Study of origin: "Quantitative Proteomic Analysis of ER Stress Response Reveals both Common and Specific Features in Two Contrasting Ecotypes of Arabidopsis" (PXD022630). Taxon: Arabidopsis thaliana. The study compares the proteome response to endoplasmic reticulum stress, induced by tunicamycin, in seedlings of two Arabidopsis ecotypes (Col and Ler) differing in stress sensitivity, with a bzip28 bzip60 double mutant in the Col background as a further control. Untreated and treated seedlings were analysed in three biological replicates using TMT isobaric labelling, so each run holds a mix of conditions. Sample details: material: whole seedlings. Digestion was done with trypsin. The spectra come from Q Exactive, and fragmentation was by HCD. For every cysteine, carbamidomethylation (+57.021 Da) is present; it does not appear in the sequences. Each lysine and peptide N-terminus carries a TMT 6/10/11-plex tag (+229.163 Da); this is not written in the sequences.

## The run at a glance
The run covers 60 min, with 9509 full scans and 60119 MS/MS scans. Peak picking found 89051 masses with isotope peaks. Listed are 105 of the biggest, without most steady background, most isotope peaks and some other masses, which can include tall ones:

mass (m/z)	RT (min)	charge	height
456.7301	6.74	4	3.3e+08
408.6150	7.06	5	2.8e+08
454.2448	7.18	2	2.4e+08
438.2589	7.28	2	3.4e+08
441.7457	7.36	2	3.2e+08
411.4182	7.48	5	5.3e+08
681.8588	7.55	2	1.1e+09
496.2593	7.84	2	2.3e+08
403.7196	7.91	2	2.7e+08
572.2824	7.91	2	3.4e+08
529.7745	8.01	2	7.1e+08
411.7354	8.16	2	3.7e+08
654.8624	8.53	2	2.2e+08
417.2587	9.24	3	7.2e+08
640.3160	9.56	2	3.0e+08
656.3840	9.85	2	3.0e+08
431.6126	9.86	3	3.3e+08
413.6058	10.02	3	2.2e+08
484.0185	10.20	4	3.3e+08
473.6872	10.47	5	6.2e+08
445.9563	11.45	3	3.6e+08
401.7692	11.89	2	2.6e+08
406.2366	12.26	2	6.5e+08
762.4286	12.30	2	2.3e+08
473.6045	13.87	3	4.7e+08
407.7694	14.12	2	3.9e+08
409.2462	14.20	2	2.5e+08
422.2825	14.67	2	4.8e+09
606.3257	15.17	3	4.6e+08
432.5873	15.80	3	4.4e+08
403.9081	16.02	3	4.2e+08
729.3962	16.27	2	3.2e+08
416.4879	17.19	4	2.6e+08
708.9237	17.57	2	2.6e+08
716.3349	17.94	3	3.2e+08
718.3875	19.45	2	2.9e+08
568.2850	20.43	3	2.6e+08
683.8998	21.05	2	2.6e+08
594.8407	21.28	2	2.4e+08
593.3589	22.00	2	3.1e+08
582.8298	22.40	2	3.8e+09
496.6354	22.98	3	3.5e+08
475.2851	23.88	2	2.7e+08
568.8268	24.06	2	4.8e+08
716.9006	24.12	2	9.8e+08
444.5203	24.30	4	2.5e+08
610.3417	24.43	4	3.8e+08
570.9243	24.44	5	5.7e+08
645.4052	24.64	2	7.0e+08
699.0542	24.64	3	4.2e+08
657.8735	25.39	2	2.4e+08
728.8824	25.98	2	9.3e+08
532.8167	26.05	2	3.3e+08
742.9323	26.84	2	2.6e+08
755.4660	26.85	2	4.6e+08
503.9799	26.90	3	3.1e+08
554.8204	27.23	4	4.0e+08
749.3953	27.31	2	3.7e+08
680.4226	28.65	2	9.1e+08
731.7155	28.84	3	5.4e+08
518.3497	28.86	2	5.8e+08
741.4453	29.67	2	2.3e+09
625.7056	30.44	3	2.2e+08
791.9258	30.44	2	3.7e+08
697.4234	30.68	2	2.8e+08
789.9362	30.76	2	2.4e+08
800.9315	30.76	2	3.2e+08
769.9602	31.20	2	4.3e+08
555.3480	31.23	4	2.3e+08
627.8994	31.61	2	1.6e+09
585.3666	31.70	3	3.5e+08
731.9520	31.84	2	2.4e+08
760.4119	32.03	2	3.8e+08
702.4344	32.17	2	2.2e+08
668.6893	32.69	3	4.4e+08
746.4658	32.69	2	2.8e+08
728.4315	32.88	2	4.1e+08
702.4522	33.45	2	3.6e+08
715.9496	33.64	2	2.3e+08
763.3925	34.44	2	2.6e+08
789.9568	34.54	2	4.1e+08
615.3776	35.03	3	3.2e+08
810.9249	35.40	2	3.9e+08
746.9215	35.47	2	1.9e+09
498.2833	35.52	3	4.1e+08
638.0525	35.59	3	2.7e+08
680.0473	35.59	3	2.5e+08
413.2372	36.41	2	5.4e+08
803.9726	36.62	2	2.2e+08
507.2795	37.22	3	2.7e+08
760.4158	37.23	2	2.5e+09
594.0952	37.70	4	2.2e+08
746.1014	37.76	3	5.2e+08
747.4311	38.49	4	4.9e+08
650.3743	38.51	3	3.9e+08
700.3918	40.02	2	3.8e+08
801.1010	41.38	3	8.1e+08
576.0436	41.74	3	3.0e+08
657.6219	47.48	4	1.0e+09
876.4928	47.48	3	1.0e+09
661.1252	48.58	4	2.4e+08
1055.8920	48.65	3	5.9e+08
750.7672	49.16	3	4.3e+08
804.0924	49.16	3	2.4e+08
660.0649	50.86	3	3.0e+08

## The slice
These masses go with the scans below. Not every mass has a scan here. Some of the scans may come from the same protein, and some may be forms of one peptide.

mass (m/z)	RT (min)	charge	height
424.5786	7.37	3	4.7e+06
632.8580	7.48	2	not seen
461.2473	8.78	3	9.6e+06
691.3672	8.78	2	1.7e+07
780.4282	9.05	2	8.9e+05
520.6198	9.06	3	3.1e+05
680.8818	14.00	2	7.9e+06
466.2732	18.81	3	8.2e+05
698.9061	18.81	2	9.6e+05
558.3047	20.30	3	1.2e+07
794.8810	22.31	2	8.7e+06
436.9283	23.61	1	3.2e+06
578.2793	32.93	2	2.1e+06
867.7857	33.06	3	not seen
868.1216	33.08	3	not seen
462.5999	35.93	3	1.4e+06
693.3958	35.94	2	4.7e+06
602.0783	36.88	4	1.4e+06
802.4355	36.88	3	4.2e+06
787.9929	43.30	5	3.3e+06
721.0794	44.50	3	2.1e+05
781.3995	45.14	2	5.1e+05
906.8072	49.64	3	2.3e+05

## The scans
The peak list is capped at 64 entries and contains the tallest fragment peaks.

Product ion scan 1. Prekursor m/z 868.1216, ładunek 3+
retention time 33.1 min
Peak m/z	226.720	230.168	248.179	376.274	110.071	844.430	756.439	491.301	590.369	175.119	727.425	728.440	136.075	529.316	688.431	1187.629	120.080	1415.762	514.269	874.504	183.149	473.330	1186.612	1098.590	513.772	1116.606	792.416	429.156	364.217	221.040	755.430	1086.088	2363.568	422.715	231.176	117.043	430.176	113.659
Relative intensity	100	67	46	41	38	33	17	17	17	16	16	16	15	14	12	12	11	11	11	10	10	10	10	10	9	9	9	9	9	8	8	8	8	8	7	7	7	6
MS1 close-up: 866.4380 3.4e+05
Match: DALSGGNLSAAPSEDLFHVDK at M+1
Estimated confidence: 90%
Fragment ions: 110.071 [imm(H)], 120.080 [imm(F)], 230.168 [whole tag], 364.217 [y(4)++], 376.274 [y(1)], 429.156 [int(PSED)], 491.301 [y(2)], 529.316 [b(3)], 590.369 [y(3)], 727.425 [y(4)], 728.440 [y(4) 13C], 844.430 [b(7)], 874.504 [y(5)], 1186.612 [b(11)], 1187.629 [b(11) 13C]

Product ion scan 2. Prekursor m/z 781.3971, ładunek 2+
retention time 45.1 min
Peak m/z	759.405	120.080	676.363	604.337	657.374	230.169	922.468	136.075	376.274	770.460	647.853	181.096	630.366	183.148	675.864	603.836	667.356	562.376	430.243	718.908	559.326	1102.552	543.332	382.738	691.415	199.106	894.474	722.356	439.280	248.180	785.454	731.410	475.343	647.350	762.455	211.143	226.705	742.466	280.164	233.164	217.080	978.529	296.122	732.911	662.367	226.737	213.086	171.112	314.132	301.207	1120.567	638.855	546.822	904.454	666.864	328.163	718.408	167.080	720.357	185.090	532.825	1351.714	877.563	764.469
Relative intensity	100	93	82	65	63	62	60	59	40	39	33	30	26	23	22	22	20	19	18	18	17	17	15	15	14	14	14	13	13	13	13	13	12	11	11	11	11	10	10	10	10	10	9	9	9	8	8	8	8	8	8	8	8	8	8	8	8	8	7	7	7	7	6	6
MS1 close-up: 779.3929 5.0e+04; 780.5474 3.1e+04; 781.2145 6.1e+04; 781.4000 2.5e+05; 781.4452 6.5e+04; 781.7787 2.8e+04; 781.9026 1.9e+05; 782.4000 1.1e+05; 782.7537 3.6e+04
Match: SLEAEYPTFLY
Estimated confidence: 99%
Fragment ions: 120.080 [imm(F)], 136.075 [imm(Y)], 230.169 [whole tag], 559.326 [b(3)], 630.366 [b(4)], 731.410 [a(5)], 759.405 [b(5)], 894.474 [a(6)], 904.454 [b(6)-H2O], 922.468 [b(6)], 1102.552 [b(8)-H2O], 1120.567 [b(8)]

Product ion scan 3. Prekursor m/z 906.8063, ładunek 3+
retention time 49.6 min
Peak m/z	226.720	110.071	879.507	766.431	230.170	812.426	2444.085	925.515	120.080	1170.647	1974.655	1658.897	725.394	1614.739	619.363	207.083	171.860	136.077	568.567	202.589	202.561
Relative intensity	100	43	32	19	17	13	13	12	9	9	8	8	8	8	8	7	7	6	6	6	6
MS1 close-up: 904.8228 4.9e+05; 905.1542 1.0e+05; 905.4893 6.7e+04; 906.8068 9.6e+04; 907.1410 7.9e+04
Match: IFEFLHSPDSGFSVISPENLPR at M+1
Estimated confidence: 90%
Fragment ions: 110.071 [imm(H)], 120.080 [imm(F)], 230.170 [whole tag], 619.363 [b(3)], 725.394 [y(6)], 766.431 [b(4)], 812.426 [y(7)], 879.507 [b(5)], 925.515 [y(8)]

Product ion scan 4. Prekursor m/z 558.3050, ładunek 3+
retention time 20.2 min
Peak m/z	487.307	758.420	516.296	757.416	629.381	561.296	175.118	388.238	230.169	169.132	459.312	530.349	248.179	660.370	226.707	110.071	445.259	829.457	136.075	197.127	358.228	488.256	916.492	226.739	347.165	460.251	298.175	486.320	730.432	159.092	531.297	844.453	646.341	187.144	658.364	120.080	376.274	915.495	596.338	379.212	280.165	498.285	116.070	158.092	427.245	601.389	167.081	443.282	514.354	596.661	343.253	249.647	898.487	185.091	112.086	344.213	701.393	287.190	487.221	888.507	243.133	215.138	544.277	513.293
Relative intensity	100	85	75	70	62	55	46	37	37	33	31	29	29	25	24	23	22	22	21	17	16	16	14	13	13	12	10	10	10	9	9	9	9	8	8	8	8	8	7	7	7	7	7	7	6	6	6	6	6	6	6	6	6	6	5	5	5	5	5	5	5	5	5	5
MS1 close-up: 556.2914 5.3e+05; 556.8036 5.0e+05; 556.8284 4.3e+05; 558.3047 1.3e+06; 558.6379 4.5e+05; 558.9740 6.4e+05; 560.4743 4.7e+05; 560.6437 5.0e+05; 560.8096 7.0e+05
Match: QSALEASPVTIGDR
Estimated confidence: 99%
Fragment ions: 112.086 [imm(R-NH3)], 158.092 [y(1)-NH3], 167.081 [int(SP-H2O)], 169.132 [int(PV-CO)], 175.118 [y(1)], 185.091 [int(SP)], 187.144 [int(TI-CO)], 197.127 [int(PV)], 215.138 [int(TI)], 230.169 [whole tag], 243.133 [int(LE)], 280.165 [int(PVT-H2O)], 298.175 [int(PVT)], 347.165 [y(3)], 358.228 [b(1)], 379.212 [y(7)++], 427.245 [b(2)-H2O], 445.259 [b(2)], 460.251 [y(4)], 498.285 [b(3)-H2O], 516.296 [b(3)], 544.277 [y(5)-NH3], 561.296 [y(5)], 601.389 [a(4)], 629.381 [b(4)], 660.370 [y(6)], 730.432 [a(5)], 757.416 [y(7)], 758.420 [b(5)], 829.457 [b(6)], 844.453 [y(8)], 888.507 [a(7)], 898.487 [b(7)-H2O], 915.495 [y(9)], 916.492 [b(7)]

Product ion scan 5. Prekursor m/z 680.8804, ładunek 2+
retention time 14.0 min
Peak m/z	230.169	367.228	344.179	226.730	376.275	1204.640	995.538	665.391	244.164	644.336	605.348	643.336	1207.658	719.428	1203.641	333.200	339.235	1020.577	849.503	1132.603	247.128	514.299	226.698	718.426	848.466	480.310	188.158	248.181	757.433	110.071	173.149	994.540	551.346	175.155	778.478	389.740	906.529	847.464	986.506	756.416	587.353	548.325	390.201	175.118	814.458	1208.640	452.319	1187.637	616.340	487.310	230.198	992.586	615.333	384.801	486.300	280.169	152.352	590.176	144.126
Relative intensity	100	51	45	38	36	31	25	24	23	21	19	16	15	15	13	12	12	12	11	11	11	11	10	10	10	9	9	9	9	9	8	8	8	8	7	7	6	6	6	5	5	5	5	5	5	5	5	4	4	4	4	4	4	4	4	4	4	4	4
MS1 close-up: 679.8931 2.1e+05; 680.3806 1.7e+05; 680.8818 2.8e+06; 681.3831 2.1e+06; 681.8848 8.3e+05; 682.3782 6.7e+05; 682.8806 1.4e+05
Match: HFEIGGDK
Estimated confidence: 99%
Fragment ions: 110.071 [imm(H)], 230.169 [whole tag], 339.235 [a(1)], 367.228 [b(1)], 376.275 [y(1)], 390.201 [int(FEI)], 486.300 [a(2)], 514.299 [b(2)], 548.325 [y(3)], 605.348 [y(4)], 615.333 [a(3)], 643.336 [b(3)], 718.426 [y(5)], 756.416 [b(4)], 847.464 [y(6)], 994.540 [y(7)]

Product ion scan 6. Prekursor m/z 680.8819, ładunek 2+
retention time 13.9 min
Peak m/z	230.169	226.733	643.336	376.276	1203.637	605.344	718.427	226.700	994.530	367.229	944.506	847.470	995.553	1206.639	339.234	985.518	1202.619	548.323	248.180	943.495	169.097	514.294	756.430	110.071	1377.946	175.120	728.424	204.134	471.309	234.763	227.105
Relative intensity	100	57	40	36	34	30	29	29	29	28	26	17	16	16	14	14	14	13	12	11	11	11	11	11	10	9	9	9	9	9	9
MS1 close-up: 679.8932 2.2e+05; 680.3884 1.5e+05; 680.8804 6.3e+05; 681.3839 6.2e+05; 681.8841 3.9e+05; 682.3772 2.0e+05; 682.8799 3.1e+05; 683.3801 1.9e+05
Same precursor as scan 5 and at about the same time. Shared peaks include that scan's b(3), b(4), y(1), y(3), y(4), y(5), y(6) and y(7).
Match: HFEIGGDK
Estimated confidence: 99%
Fragment ions: 110.071 [imm(H)], 230.169 [whole tag], 339.234 [a(1)], 367.229 [b(1)], 376.276 [y(1)], 514.294 [b(2)], 548.323 [y(3)], 605.344 [y(4)], 643.336 [b(3)], 718.427 [y(5)], 728.424 [a(4)], 756.430 [b(4)], 847.470 [y(6)], 994.530 [y(7)]

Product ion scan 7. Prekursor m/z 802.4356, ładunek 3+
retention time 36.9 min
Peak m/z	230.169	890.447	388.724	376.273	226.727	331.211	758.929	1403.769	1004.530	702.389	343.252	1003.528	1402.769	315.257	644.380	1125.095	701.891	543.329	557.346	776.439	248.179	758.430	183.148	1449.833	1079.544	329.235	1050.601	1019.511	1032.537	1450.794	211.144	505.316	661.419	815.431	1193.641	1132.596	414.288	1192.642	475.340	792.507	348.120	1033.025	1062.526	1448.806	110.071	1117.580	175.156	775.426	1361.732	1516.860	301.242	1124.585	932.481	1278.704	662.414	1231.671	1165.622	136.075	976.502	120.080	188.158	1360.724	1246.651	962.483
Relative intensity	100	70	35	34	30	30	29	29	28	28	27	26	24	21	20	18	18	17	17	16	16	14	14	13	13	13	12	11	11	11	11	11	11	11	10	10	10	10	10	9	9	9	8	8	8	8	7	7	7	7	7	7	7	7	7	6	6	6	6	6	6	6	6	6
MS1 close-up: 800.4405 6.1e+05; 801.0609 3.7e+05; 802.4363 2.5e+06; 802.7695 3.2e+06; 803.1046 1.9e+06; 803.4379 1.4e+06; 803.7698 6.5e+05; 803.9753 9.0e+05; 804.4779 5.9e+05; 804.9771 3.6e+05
Match: LAETMDLPIISTDDREK
Estimated confidence: 99%
Fragment ions: 183.148 [int(LP-CO)], 211.144 [int(LP)], 230.169 [whole tag], 315.257 [a(1)], 331.211 [y(3)++], 343.252 [b(1)], 348.120 [int(TMD)], 376.273 [y(1)], 388.724 [y(4)++], 414.288 [b(2)], 505.316 [y(2)], 543.329 [b(3)], 644.380 [b(4)], 661.419 [y(3)], 662.414 [y(3) 13C], 701.891 [y(10)++], 702.389 [y(10)++ 13C], 758.430 [y(11)++], 775.426 [b(5)], 776.439 [y(4)], 890.447 [b(6)], 1003.528 [b(7)], 1004.530 [b(7) 13C], 1062.526 [y(7)-NH3], 1079.544 [y(7)], 1192.642 [y(8)], 1193.641 [y(8) 13C], 1402.769 [y(10)], 1403.769 [y(10) 13C]

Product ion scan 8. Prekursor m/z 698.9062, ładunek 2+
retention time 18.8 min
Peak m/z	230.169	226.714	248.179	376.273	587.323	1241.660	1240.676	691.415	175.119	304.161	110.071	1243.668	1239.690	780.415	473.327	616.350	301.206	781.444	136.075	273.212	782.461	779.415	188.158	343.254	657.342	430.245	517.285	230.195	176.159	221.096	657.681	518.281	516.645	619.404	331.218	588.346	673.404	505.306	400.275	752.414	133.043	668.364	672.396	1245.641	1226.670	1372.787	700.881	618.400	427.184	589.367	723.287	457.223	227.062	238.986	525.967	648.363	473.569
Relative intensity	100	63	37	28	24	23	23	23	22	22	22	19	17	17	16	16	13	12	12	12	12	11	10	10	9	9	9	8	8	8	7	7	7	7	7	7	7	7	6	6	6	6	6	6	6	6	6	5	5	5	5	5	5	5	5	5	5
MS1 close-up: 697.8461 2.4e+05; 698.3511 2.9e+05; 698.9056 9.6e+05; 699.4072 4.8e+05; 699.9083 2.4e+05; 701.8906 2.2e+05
Match: AESVYIEK
Estimated confidence: 99%
Fragment ions: 136.075 [imm(Y)], 230.169 [whole tag], 273.212 [a(1)], 301.206 [b(1)], 376.273 [y(1)], 430.245 [b(2)], 505.306 [y(2)], 517.285 [b(3)], 588.346 [a(4)], 616.350 [b(4)], 618.400 [y(3)], 779.415 [b(5)], 781.444 [y(4)], 782.461 [y(4) 13C]

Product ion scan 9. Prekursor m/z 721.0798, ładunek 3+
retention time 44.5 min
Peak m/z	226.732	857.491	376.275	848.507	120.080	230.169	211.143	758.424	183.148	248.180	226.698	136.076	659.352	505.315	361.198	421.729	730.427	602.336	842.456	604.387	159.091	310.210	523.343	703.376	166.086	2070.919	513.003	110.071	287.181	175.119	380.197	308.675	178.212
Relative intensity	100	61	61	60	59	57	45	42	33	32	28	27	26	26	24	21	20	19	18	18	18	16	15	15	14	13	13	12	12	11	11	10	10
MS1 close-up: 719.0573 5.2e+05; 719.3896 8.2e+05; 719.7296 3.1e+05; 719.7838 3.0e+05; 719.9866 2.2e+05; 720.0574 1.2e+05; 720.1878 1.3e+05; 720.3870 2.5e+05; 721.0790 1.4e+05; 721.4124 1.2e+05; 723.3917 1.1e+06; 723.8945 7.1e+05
Match: TVGDGVVPLVM(ox)PFVEK
Estimated confidence: 98%
Fragment ions: 120.080 [imm(F)], 230.169 [whole tag], 310.210 [int(VPL)], 376.275 [y(1)], 505.315 [y(2)], 602.336 [b(4)], 604.387 [y(3)], 659.352 [b(5)], 730.427 [a(6)], 758.424 [b(6)], 848.507 [y(5)], 857.491 [b(7)]

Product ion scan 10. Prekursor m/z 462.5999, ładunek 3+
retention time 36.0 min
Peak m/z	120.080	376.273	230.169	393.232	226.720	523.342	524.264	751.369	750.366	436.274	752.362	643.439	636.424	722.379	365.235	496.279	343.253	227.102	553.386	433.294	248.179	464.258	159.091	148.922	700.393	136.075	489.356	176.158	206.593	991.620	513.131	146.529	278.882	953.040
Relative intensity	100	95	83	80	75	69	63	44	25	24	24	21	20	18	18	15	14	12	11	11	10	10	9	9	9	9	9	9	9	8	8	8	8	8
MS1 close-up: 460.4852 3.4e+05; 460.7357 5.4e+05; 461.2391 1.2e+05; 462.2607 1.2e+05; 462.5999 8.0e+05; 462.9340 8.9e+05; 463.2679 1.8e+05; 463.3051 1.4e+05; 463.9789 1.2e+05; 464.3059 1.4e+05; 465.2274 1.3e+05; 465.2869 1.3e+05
Match: YMPELFK
Estimated confidence: 99%
Fragment ions: 120.080 [imm(F)], 136.075 [imm(Y)], 227.102 [int(PE)], 230.169 [whole tag], 365.235 [a(1)], 376.273 [y(1)], 393.232 [b(1)], 496.279 [a(2)], 523.342 [y(2)], 636.424 [y(3)], 722.379 [a(4)], 750.366 [b(4)]

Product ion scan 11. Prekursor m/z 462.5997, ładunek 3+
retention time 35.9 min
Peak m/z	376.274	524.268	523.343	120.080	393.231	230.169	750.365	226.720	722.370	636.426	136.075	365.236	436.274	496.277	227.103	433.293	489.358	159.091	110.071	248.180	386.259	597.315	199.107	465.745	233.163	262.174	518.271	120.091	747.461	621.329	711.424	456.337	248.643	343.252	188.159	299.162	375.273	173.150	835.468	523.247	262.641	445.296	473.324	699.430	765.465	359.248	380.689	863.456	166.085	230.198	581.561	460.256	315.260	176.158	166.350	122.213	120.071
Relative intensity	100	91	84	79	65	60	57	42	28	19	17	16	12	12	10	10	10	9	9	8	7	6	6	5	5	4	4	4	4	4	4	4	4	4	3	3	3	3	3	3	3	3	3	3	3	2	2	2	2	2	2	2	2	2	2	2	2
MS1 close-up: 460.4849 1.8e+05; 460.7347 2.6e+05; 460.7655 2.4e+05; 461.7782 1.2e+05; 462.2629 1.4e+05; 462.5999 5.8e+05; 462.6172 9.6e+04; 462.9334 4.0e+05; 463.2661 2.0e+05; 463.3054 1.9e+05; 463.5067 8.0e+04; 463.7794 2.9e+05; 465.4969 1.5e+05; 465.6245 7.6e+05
The same precursor as scan 10 and at about the same time. The peaks in common include scan 10's b(1), b(4), y(1), y(2) and y(3).
Match: YMPELFK
Estimated confidence: 99%
Fragment ions: 120.080 [imm(F)], 136.075 [imm(Y)], 199.107 [int(PE-CO)], 227.103 [int(PE)], 230.169 [whole tag], 262.174 [y(2)++], 359.248 [y(1)-NH3], 365.236 [a(1)], 376.274 [y(1)], 393.231 [b(1)], 496.277 [a(2)], 523.343 [y(2)], 524.268 [b(2)], 621.329 [b(3)], 636.426 [y(3)], 722.370 [a(4)], 747.461 [y(4)-H2O], 750.365 [b(4)], 765.465 [y(4)], 863.456 [b(5)]

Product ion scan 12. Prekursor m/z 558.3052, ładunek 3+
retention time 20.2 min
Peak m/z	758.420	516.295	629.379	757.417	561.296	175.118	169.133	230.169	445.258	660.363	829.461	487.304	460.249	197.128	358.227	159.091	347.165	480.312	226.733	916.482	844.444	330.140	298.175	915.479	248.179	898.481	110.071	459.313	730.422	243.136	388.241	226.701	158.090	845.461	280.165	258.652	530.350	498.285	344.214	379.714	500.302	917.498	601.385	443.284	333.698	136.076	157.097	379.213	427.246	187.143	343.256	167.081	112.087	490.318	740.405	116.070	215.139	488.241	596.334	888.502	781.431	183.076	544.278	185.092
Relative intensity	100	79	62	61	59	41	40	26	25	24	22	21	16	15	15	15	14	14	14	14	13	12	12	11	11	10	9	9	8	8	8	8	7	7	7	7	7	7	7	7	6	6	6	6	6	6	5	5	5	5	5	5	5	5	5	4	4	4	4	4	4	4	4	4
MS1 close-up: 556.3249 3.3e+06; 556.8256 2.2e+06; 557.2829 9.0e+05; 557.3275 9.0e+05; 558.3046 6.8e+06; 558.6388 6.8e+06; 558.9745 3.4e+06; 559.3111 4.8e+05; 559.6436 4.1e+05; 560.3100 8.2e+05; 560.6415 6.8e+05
Same precursor as scan 4 and at about the same time. The peaks in common include scan 4's y(3), y(4), y(5), y(6), y(7), y(7)++, y(8) and y(9).
Match: QSALEASPVTIGDR
Estimated confidence: 99%
Fragment ions: 112.087 [imm(R-NH3)], 157.097 [int(SP-CO)], 158.090 [y(1)-NH3], 167.081 [int(SP-H2O)], 169.133 [int(PV-CO)], 175.118 [y(1)], 185.092 [int(SP)], 187.143 [int(TI-CO)], 197.128 [int(PV)], 215.139 [int(TI)], 230.169 [whole tag], 243.136 [int(LE)], 280.165 [int(PVT-H2O)], 298.175 [int(PVT)], 330.140 [y(3)-NH3], 347.165 [y(3)], 358.227 [b(1)], 379.213 [y(7)++], 427.246 [b(2)-H2O], 445.258 [b(2)], 460.249 [y(4)], 498.285 [b(3)-H2O], 516.295 [b(3)], 561.296 [y(5)], 601.385 [a(4)], 629.379 [b(4)], 660.363 [y(6)], 730.422 [a(5)], 740.405 [b(5)-H2O], 757.417 [y(7)], 758.420 [b(5)], 829.461 [b(6)], 844.444 [y(8)], 845.461 [y(8) 13C], 888.502 [a(7)], 898.481 [b(7)-H2O], 915.479 [y(9)], 916.482 [b(7)], 917.498 [b(7) 13C]

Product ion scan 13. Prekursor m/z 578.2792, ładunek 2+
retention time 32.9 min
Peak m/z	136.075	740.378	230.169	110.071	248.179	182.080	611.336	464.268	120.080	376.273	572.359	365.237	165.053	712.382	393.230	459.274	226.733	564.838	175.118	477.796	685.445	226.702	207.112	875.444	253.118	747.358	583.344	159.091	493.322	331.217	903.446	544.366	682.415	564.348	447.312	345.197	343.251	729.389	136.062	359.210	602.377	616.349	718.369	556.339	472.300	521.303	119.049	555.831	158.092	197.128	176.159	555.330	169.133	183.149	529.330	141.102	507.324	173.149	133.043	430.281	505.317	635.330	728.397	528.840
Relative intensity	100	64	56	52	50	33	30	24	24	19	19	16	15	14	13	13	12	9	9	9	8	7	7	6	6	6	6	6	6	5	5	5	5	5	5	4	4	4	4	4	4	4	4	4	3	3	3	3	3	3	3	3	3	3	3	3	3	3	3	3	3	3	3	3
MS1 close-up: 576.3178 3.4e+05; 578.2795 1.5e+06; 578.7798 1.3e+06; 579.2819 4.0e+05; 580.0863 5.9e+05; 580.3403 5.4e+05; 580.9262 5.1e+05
Match: unknown

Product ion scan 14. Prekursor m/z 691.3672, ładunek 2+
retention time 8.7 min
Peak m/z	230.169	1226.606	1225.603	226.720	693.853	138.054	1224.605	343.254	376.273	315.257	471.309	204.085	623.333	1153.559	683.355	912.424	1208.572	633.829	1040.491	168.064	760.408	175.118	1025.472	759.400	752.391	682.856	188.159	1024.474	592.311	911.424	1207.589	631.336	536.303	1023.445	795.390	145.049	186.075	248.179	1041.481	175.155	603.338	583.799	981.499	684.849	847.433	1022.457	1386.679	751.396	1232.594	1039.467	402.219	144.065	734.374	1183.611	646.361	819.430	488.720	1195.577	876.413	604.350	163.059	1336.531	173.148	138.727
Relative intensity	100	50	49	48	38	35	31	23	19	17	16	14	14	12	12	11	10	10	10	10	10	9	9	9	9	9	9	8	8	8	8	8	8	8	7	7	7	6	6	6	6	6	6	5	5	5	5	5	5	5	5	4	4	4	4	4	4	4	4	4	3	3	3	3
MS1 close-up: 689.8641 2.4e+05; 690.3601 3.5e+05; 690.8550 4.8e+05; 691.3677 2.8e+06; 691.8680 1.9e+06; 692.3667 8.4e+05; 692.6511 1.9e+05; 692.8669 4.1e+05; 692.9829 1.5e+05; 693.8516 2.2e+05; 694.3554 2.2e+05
Match: LQCQSCK
Estimated confidence: 99%
Fragment ions: 230.169 [whole tag], 315.257 [a(1)], 343.254 [b(1)], 376.273 [y(1)], 471.309 [b(2)], 536.303 [y(2)], 603.338 [a(3)], 604.350 [a(3) 13C], 623.333 [y(3)], 631.336 [b(3)], 682.856 [precursor-NH3++], 683.355 [precursor-NH3++ 13C], 734.374 [y(4)-NH3], 751.396 [y(4)], 759.400 [b(4)], 911.424 [y(5)], 1022.457 [y(6)-NH3], 1039.467 [y(6)]

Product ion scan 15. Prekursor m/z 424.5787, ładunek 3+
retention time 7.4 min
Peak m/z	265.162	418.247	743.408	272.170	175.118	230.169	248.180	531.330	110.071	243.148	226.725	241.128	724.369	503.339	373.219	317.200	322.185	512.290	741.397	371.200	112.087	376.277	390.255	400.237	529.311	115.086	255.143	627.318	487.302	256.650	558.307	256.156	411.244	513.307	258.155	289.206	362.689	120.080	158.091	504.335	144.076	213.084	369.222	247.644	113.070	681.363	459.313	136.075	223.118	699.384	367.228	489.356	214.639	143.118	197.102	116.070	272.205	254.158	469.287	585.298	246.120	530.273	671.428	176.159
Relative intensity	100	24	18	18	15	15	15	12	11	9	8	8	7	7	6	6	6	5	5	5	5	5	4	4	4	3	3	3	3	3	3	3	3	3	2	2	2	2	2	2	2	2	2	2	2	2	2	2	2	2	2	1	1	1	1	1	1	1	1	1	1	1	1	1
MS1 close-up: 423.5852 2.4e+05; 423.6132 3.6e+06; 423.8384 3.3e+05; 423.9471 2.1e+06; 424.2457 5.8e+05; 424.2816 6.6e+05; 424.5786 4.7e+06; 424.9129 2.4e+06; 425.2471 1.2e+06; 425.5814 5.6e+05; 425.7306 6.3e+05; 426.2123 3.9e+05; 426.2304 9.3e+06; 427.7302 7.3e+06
Match: STIPDTRPR
Estimated confidence: 99%
Fragment ions: 112.087 [imm(R-NH3)], 158.091 [y(1)-NH3], 175.118 [y(1)], 213.084 [int(PD)], 214.639 [y(3)++], 230.169 [whole tag], 254.158 [y(2)-H2O], 255.143 [y(2)-NH3], 256.156 [y(4)-H2O++], 256.650 [y(4)-NH3++], 258.155 [int(TR)], 265.162 [y(4)++], 272.170 [y(2)], 289.206 [a(1)], 317.200 [b(1)], 362.689 [y(6)-NH3++], 371.200 [y(6)++], 390.255 [a(2)], 400.237 [b(2)-H2O], 411.244 [y(3)-NH3], 418.247 [b(2)], 503.339 [a(3)], 504.335 [a(3) 13C], 512.290 [y(4)-NH3], 531.330 [b(3)], 627.318 [y(5)-NH3], 724.369 [y(6)-NH3], 741.397 [y(6)], 743.408 [b(5)]

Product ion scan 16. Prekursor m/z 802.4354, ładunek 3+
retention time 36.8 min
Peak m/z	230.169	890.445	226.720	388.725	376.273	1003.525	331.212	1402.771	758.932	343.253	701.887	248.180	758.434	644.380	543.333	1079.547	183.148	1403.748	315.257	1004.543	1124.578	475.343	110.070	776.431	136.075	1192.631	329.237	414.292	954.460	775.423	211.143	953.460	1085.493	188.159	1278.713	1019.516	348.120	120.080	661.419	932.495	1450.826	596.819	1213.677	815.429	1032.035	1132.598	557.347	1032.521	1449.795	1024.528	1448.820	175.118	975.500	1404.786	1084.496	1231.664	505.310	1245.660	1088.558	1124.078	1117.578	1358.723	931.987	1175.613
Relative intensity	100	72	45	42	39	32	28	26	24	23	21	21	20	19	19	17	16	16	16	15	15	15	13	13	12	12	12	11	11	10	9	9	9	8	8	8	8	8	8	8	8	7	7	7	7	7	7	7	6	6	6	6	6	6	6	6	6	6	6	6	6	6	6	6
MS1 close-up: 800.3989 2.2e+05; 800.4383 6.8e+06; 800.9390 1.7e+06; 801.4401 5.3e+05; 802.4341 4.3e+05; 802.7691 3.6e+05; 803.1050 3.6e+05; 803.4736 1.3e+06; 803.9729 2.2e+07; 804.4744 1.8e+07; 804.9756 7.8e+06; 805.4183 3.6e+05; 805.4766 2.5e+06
The same precursor as scan 7 and at about the same time. The peaks in common include that scan's y(3)++, y(4), y(4)++, y(7), y(8), y(10), y(10)++ and y(11)++.
Match: LAETMDLPIISTDDREK
Estimated confidence: 99%
Fragment ions: 183.148 [int(LP-CO)], 211.143 [int(LP)], 230.169 [whole tag], 315.257 [a(1)], 331.212 [y(3)++], 343.253 [b(1)], 348.120 [int(TMD)], 376.273 [y(1)], 388.725 [y(4)++], 414.292 [b(2)], 505.310 [y(2)], 543.333 [b(3)], 596.819 [y(8)++], 644.380 [b(4)], 661.419 [y(3)], 701.887 [y(10)++], 758.434 [y(11)++], 758.932 [y(11)++ 13C], 775.423 [b(5)], 776.431 [y(4)], 890.445 [b(6)], 931.987 [y(14)++], 932.495 [y(14)++ 13C], 975.500 [y(6)-NH3], 1003.525 [b(7)], 1004.543 [b(7) 13C], 1032.035 [y(16)++], 1032.521 [y(16)++ 13C], 1079.547 [y(7)], 1175.613 [y(8)-NH3], 1192.631 [y(8)], 1213.677 [b(9)], 1402.771 [y(10)]

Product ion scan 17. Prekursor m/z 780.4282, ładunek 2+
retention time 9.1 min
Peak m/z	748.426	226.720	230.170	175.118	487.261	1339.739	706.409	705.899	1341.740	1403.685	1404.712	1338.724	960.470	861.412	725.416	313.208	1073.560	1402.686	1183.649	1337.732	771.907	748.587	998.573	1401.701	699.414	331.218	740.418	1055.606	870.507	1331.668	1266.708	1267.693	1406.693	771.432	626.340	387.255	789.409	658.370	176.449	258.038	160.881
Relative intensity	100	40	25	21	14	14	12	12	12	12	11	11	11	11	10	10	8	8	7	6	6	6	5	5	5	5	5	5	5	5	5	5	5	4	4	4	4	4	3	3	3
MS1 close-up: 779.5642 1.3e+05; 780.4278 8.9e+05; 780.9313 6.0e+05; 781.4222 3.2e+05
Match: M(ox)QGQVIGQQAVR
Estimated confidence: 99%
Fragment ions: 175.118 [y(1)], 230.170 [whole tag], 487.261 [b(2)-H2O], 626.340 [b(4)-CH4SO], 658.370 [y(6)], 725.416 [b(5)-CH4SO], 748.426 [precursor-CH4SO++], 771.432 [y(7)], 771.907 [precursor-NH3++], 789.409 [b(5)], 870.507 [y(8)], 998.573 [y(9)], 1055.606 [y(10)], 1183.649 [y(11)]
Probably mixed in: TQCQNVLPSQR/2 at m/z 780.41, with 699.414 [y(6)], 861.412 [b(5)], 960.470 [b(6)], 1073.560 [b(7)]

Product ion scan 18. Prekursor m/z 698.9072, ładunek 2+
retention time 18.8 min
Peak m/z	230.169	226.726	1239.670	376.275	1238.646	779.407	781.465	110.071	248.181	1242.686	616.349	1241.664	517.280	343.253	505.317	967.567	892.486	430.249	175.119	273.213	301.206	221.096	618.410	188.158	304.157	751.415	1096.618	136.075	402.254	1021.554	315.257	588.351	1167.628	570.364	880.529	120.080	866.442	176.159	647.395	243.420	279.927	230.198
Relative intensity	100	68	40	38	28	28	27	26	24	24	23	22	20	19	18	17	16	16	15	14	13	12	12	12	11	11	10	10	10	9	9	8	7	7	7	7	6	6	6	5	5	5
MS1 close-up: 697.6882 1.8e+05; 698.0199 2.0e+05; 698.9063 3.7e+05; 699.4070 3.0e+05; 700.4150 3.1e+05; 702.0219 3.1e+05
The same precursor as scan 8 and at about the same time. Recurring here: that scan's b(1), b(2), b(3), b(4), b(5), y(1), y(2) and y(3).
Match: AESVYIEK
Estimated confidence: 99%
Fragment ions: 136.075 [imm(Y)], 230.169 [whole tag], 273.213 [a(1)], 301.206 [b(1)], 376.275 [y(1)], 402.254 [a(2)], 430.249 [b(2)], 505.317 [y(2)], 517.280 [b(3)], 588.351 [a(4)], 616.349 [b(4)], 618.410 [y(3)], 751.415 [a(5)], 779.407 [b(5)], 781.465 [y(4)], 880.529 [y(5)], 892.486 [b(6)], 967.567 [y(6)], 1021.554 [b(7)], 1096.618 [y(7)]

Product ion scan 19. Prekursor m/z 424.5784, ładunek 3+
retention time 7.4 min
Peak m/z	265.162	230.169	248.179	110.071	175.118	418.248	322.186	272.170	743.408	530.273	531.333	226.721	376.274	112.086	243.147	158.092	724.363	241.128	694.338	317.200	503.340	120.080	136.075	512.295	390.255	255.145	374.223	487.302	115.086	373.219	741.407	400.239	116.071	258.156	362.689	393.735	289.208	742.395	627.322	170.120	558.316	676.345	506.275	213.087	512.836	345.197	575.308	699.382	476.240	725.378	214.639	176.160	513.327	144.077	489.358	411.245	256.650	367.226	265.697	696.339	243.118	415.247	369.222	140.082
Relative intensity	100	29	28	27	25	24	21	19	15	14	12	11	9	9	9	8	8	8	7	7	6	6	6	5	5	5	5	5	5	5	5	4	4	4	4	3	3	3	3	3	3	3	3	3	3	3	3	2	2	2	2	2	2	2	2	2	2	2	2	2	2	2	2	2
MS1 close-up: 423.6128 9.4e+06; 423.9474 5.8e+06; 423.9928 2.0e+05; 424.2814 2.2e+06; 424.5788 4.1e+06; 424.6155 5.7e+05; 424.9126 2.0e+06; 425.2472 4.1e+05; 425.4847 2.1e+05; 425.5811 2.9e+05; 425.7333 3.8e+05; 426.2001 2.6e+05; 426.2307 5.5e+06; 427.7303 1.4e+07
The same precursor as scan 15 and at about the same time. Recurring here: that scan's b(1), b(2), b(3), b(5), y(1), y(2), y(3)++ and y(4)++.
Match: STIPDTRPR
Estimated confidence: 99%
Fragment ions: 112.086 [imm(R-NH3)], 158.092 [y(1)-NH3], 175.118 [y(1)], 213.087 [int(PD)], 214.639 [y(3)++], 230.169 [whole tag], 255.145 [y(2)-NH3], 256.650 [y(4)-NH3++], 258.156 [int(TR)], 265.162 [y(4)++], 272.170 [y(2)], 289.208 [a(1)], 317.200 [b(1)], 362.689 [y(6)-NH3++], 390.255 [a(2)], 400.239 [b(2)-H2O], 411.245 [y(3)-NH3], 418.248 [b(2)], 503.340 [a(3)], 512.295 [y(4)-NH3], 513.327 [b(3)-H2O], 531.333 [b(3)], 627.322 [y(5)-NH3], 724.363 [y(6)-NH3], 725.378 [y(6)-NH3 13C], 743.408 [b(5)]

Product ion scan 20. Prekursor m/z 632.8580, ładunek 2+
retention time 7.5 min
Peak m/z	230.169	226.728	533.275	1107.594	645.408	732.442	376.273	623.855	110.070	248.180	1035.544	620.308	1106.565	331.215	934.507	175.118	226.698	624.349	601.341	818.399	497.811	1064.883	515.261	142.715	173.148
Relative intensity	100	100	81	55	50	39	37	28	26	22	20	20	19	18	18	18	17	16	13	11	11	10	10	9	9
Match: TSDSPTAK
Estimated confidence: 99%
Fragment ions: 230.169 [whole tag], 331.215 [b(1)], 376.273 [y(1)], 515.261 [b(3)-H2O], 533.275 [b(3)], 620.308 [b(4)], 623.855 [precursor-H2O++], 624.349 [precursor-NH3++], 645.408 [y(4)], 732.442 [y(5)], 818.399 [b(6)], 934.507 [y(7)]

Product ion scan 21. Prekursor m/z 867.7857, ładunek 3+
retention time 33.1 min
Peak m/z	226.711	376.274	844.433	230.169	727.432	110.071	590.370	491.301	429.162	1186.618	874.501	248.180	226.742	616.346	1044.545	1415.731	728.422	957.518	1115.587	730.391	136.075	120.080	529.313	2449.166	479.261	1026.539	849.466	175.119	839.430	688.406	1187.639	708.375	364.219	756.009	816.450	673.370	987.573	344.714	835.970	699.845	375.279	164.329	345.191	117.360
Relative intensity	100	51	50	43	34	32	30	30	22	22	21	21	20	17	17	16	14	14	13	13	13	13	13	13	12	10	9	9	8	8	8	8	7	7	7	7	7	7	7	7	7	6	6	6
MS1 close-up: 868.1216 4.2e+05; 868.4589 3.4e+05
Match: DALSGGNLSAAPSEDLFHVDK
Estimated confidence: 99%
Fragment ions: 110.071 [imm(H)], 120.080 [imm(F)], 230.169 [whole tag], 345.191 [b(1)], 364.219 [y(4)++], 376.274 [y(1)], 429.162 [int(PSED)], 491.301 [y(2)], 529.313 [b(3)], 590.370 [y(3)], 616.346 [b(4)], 673.370 [b(5)], 699.845 [y(10)-NH3++], 708.375 [y(10)++], 727.432 [y(4)], 730.391 [b(6)], 816.450 [a(7)], 844.433 [b(7)], 874.501 [y(5)], 957.518 [b(8)], 987.573 [y(6)], 1026.539 [b(9)-H2O], 1044.545 [b(9)], 1115.587 [b(10)], 1186.618 [b(11)], 1187.639 [b(11) 13C], 1415.731 [y(10)]

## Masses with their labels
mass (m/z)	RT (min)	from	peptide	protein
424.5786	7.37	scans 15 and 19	STIPDTRPR	PEARLI4 (A0A178VXB3)
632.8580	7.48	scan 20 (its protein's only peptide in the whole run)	TSDSPTAK	SBT1.4 (rests on one peptide)
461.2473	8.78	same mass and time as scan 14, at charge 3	LQCQSCK	RPL36AA
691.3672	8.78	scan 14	LQCQSCK	RPL36AA
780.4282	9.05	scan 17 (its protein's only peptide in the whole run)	M(ox)QGQVIGQQAVR	RBP47B' (rests on one peptide)
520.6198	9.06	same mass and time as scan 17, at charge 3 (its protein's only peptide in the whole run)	M(ox)QGQVIGQQAVR	RBP47B' (rests on one peptide)
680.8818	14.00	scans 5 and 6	HFEIGGDK	RPL36AA
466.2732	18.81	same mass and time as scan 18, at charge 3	AESVYIEK	PEARLI4 (A0A178VXB3)
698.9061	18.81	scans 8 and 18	AESVYIEK	PEARLI4 (A0A178VXB3)
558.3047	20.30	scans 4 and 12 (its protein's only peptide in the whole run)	QSALEASPVTIGDR	NTF2 (rests on one peptide)
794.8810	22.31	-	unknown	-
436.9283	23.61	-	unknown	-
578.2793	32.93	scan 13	unknown	-
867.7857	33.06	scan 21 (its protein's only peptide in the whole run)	DALSGGNLSAAPSEDLFHVDK	At2g40430 (rests on one peptide)
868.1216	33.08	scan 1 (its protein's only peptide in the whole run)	DALSGGNLSAAPSEDLFHVDK at M+1	At2g40430 (rests on one peptide)
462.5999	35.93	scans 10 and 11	YMPELFK	Importin N-terminal domain-containing protein (A0A178VBV4)
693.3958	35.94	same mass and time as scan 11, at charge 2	YMPELFK	Importin N-terminal domain-containing protein (A0A178VBV4)
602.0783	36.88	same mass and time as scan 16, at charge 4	LAETMDLPIISTDDREK	Importin N-terminal domain-containing protein (A0A178VBV4)
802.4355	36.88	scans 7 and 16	LAETMDLPIISTDDREK	Importin N-terminal domain-containing protein (A0A178VBV4)
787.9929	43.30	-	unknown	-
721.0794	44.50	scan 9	TVGDGVVPLVM(ox)PFVEK	Importin N-terminal domain-containing protein (A0A178VBV4)
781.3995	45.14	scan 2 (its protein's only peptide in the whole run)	SLEAEYPTFLY	LUT2 (rests on one peptide)
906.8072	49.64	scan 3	IFEFLHSPDSGFSVISPENLPR at M+1	Importin N-terminal domain-containing protein (A0A178VBV4)

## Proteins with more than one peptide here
- Scans 3, 7, 9, 10, 11 and 16: 4 peptides of Importin N-terminal domain-containing protein (AXX17_At3g08530, A0A178VBV4). These scans cover residues 360-375, 437-458, 558-574 and 647-653 of its 873 residues.
- Scans 5, 6 and 14: 2 peptides of Large ribosomal subunit protein eL42z/eL42y (RPL36AA, O23290). These scans cover residues 72-78 and 90-97 of its 105 residues.
- Scans 8, 15, 18 and 19: 2 peptides of PEARLI4 (AXX17_At2g16410, A0A178VXB3). These scans cover residues 264-272 and 425-432 of its 747 residues.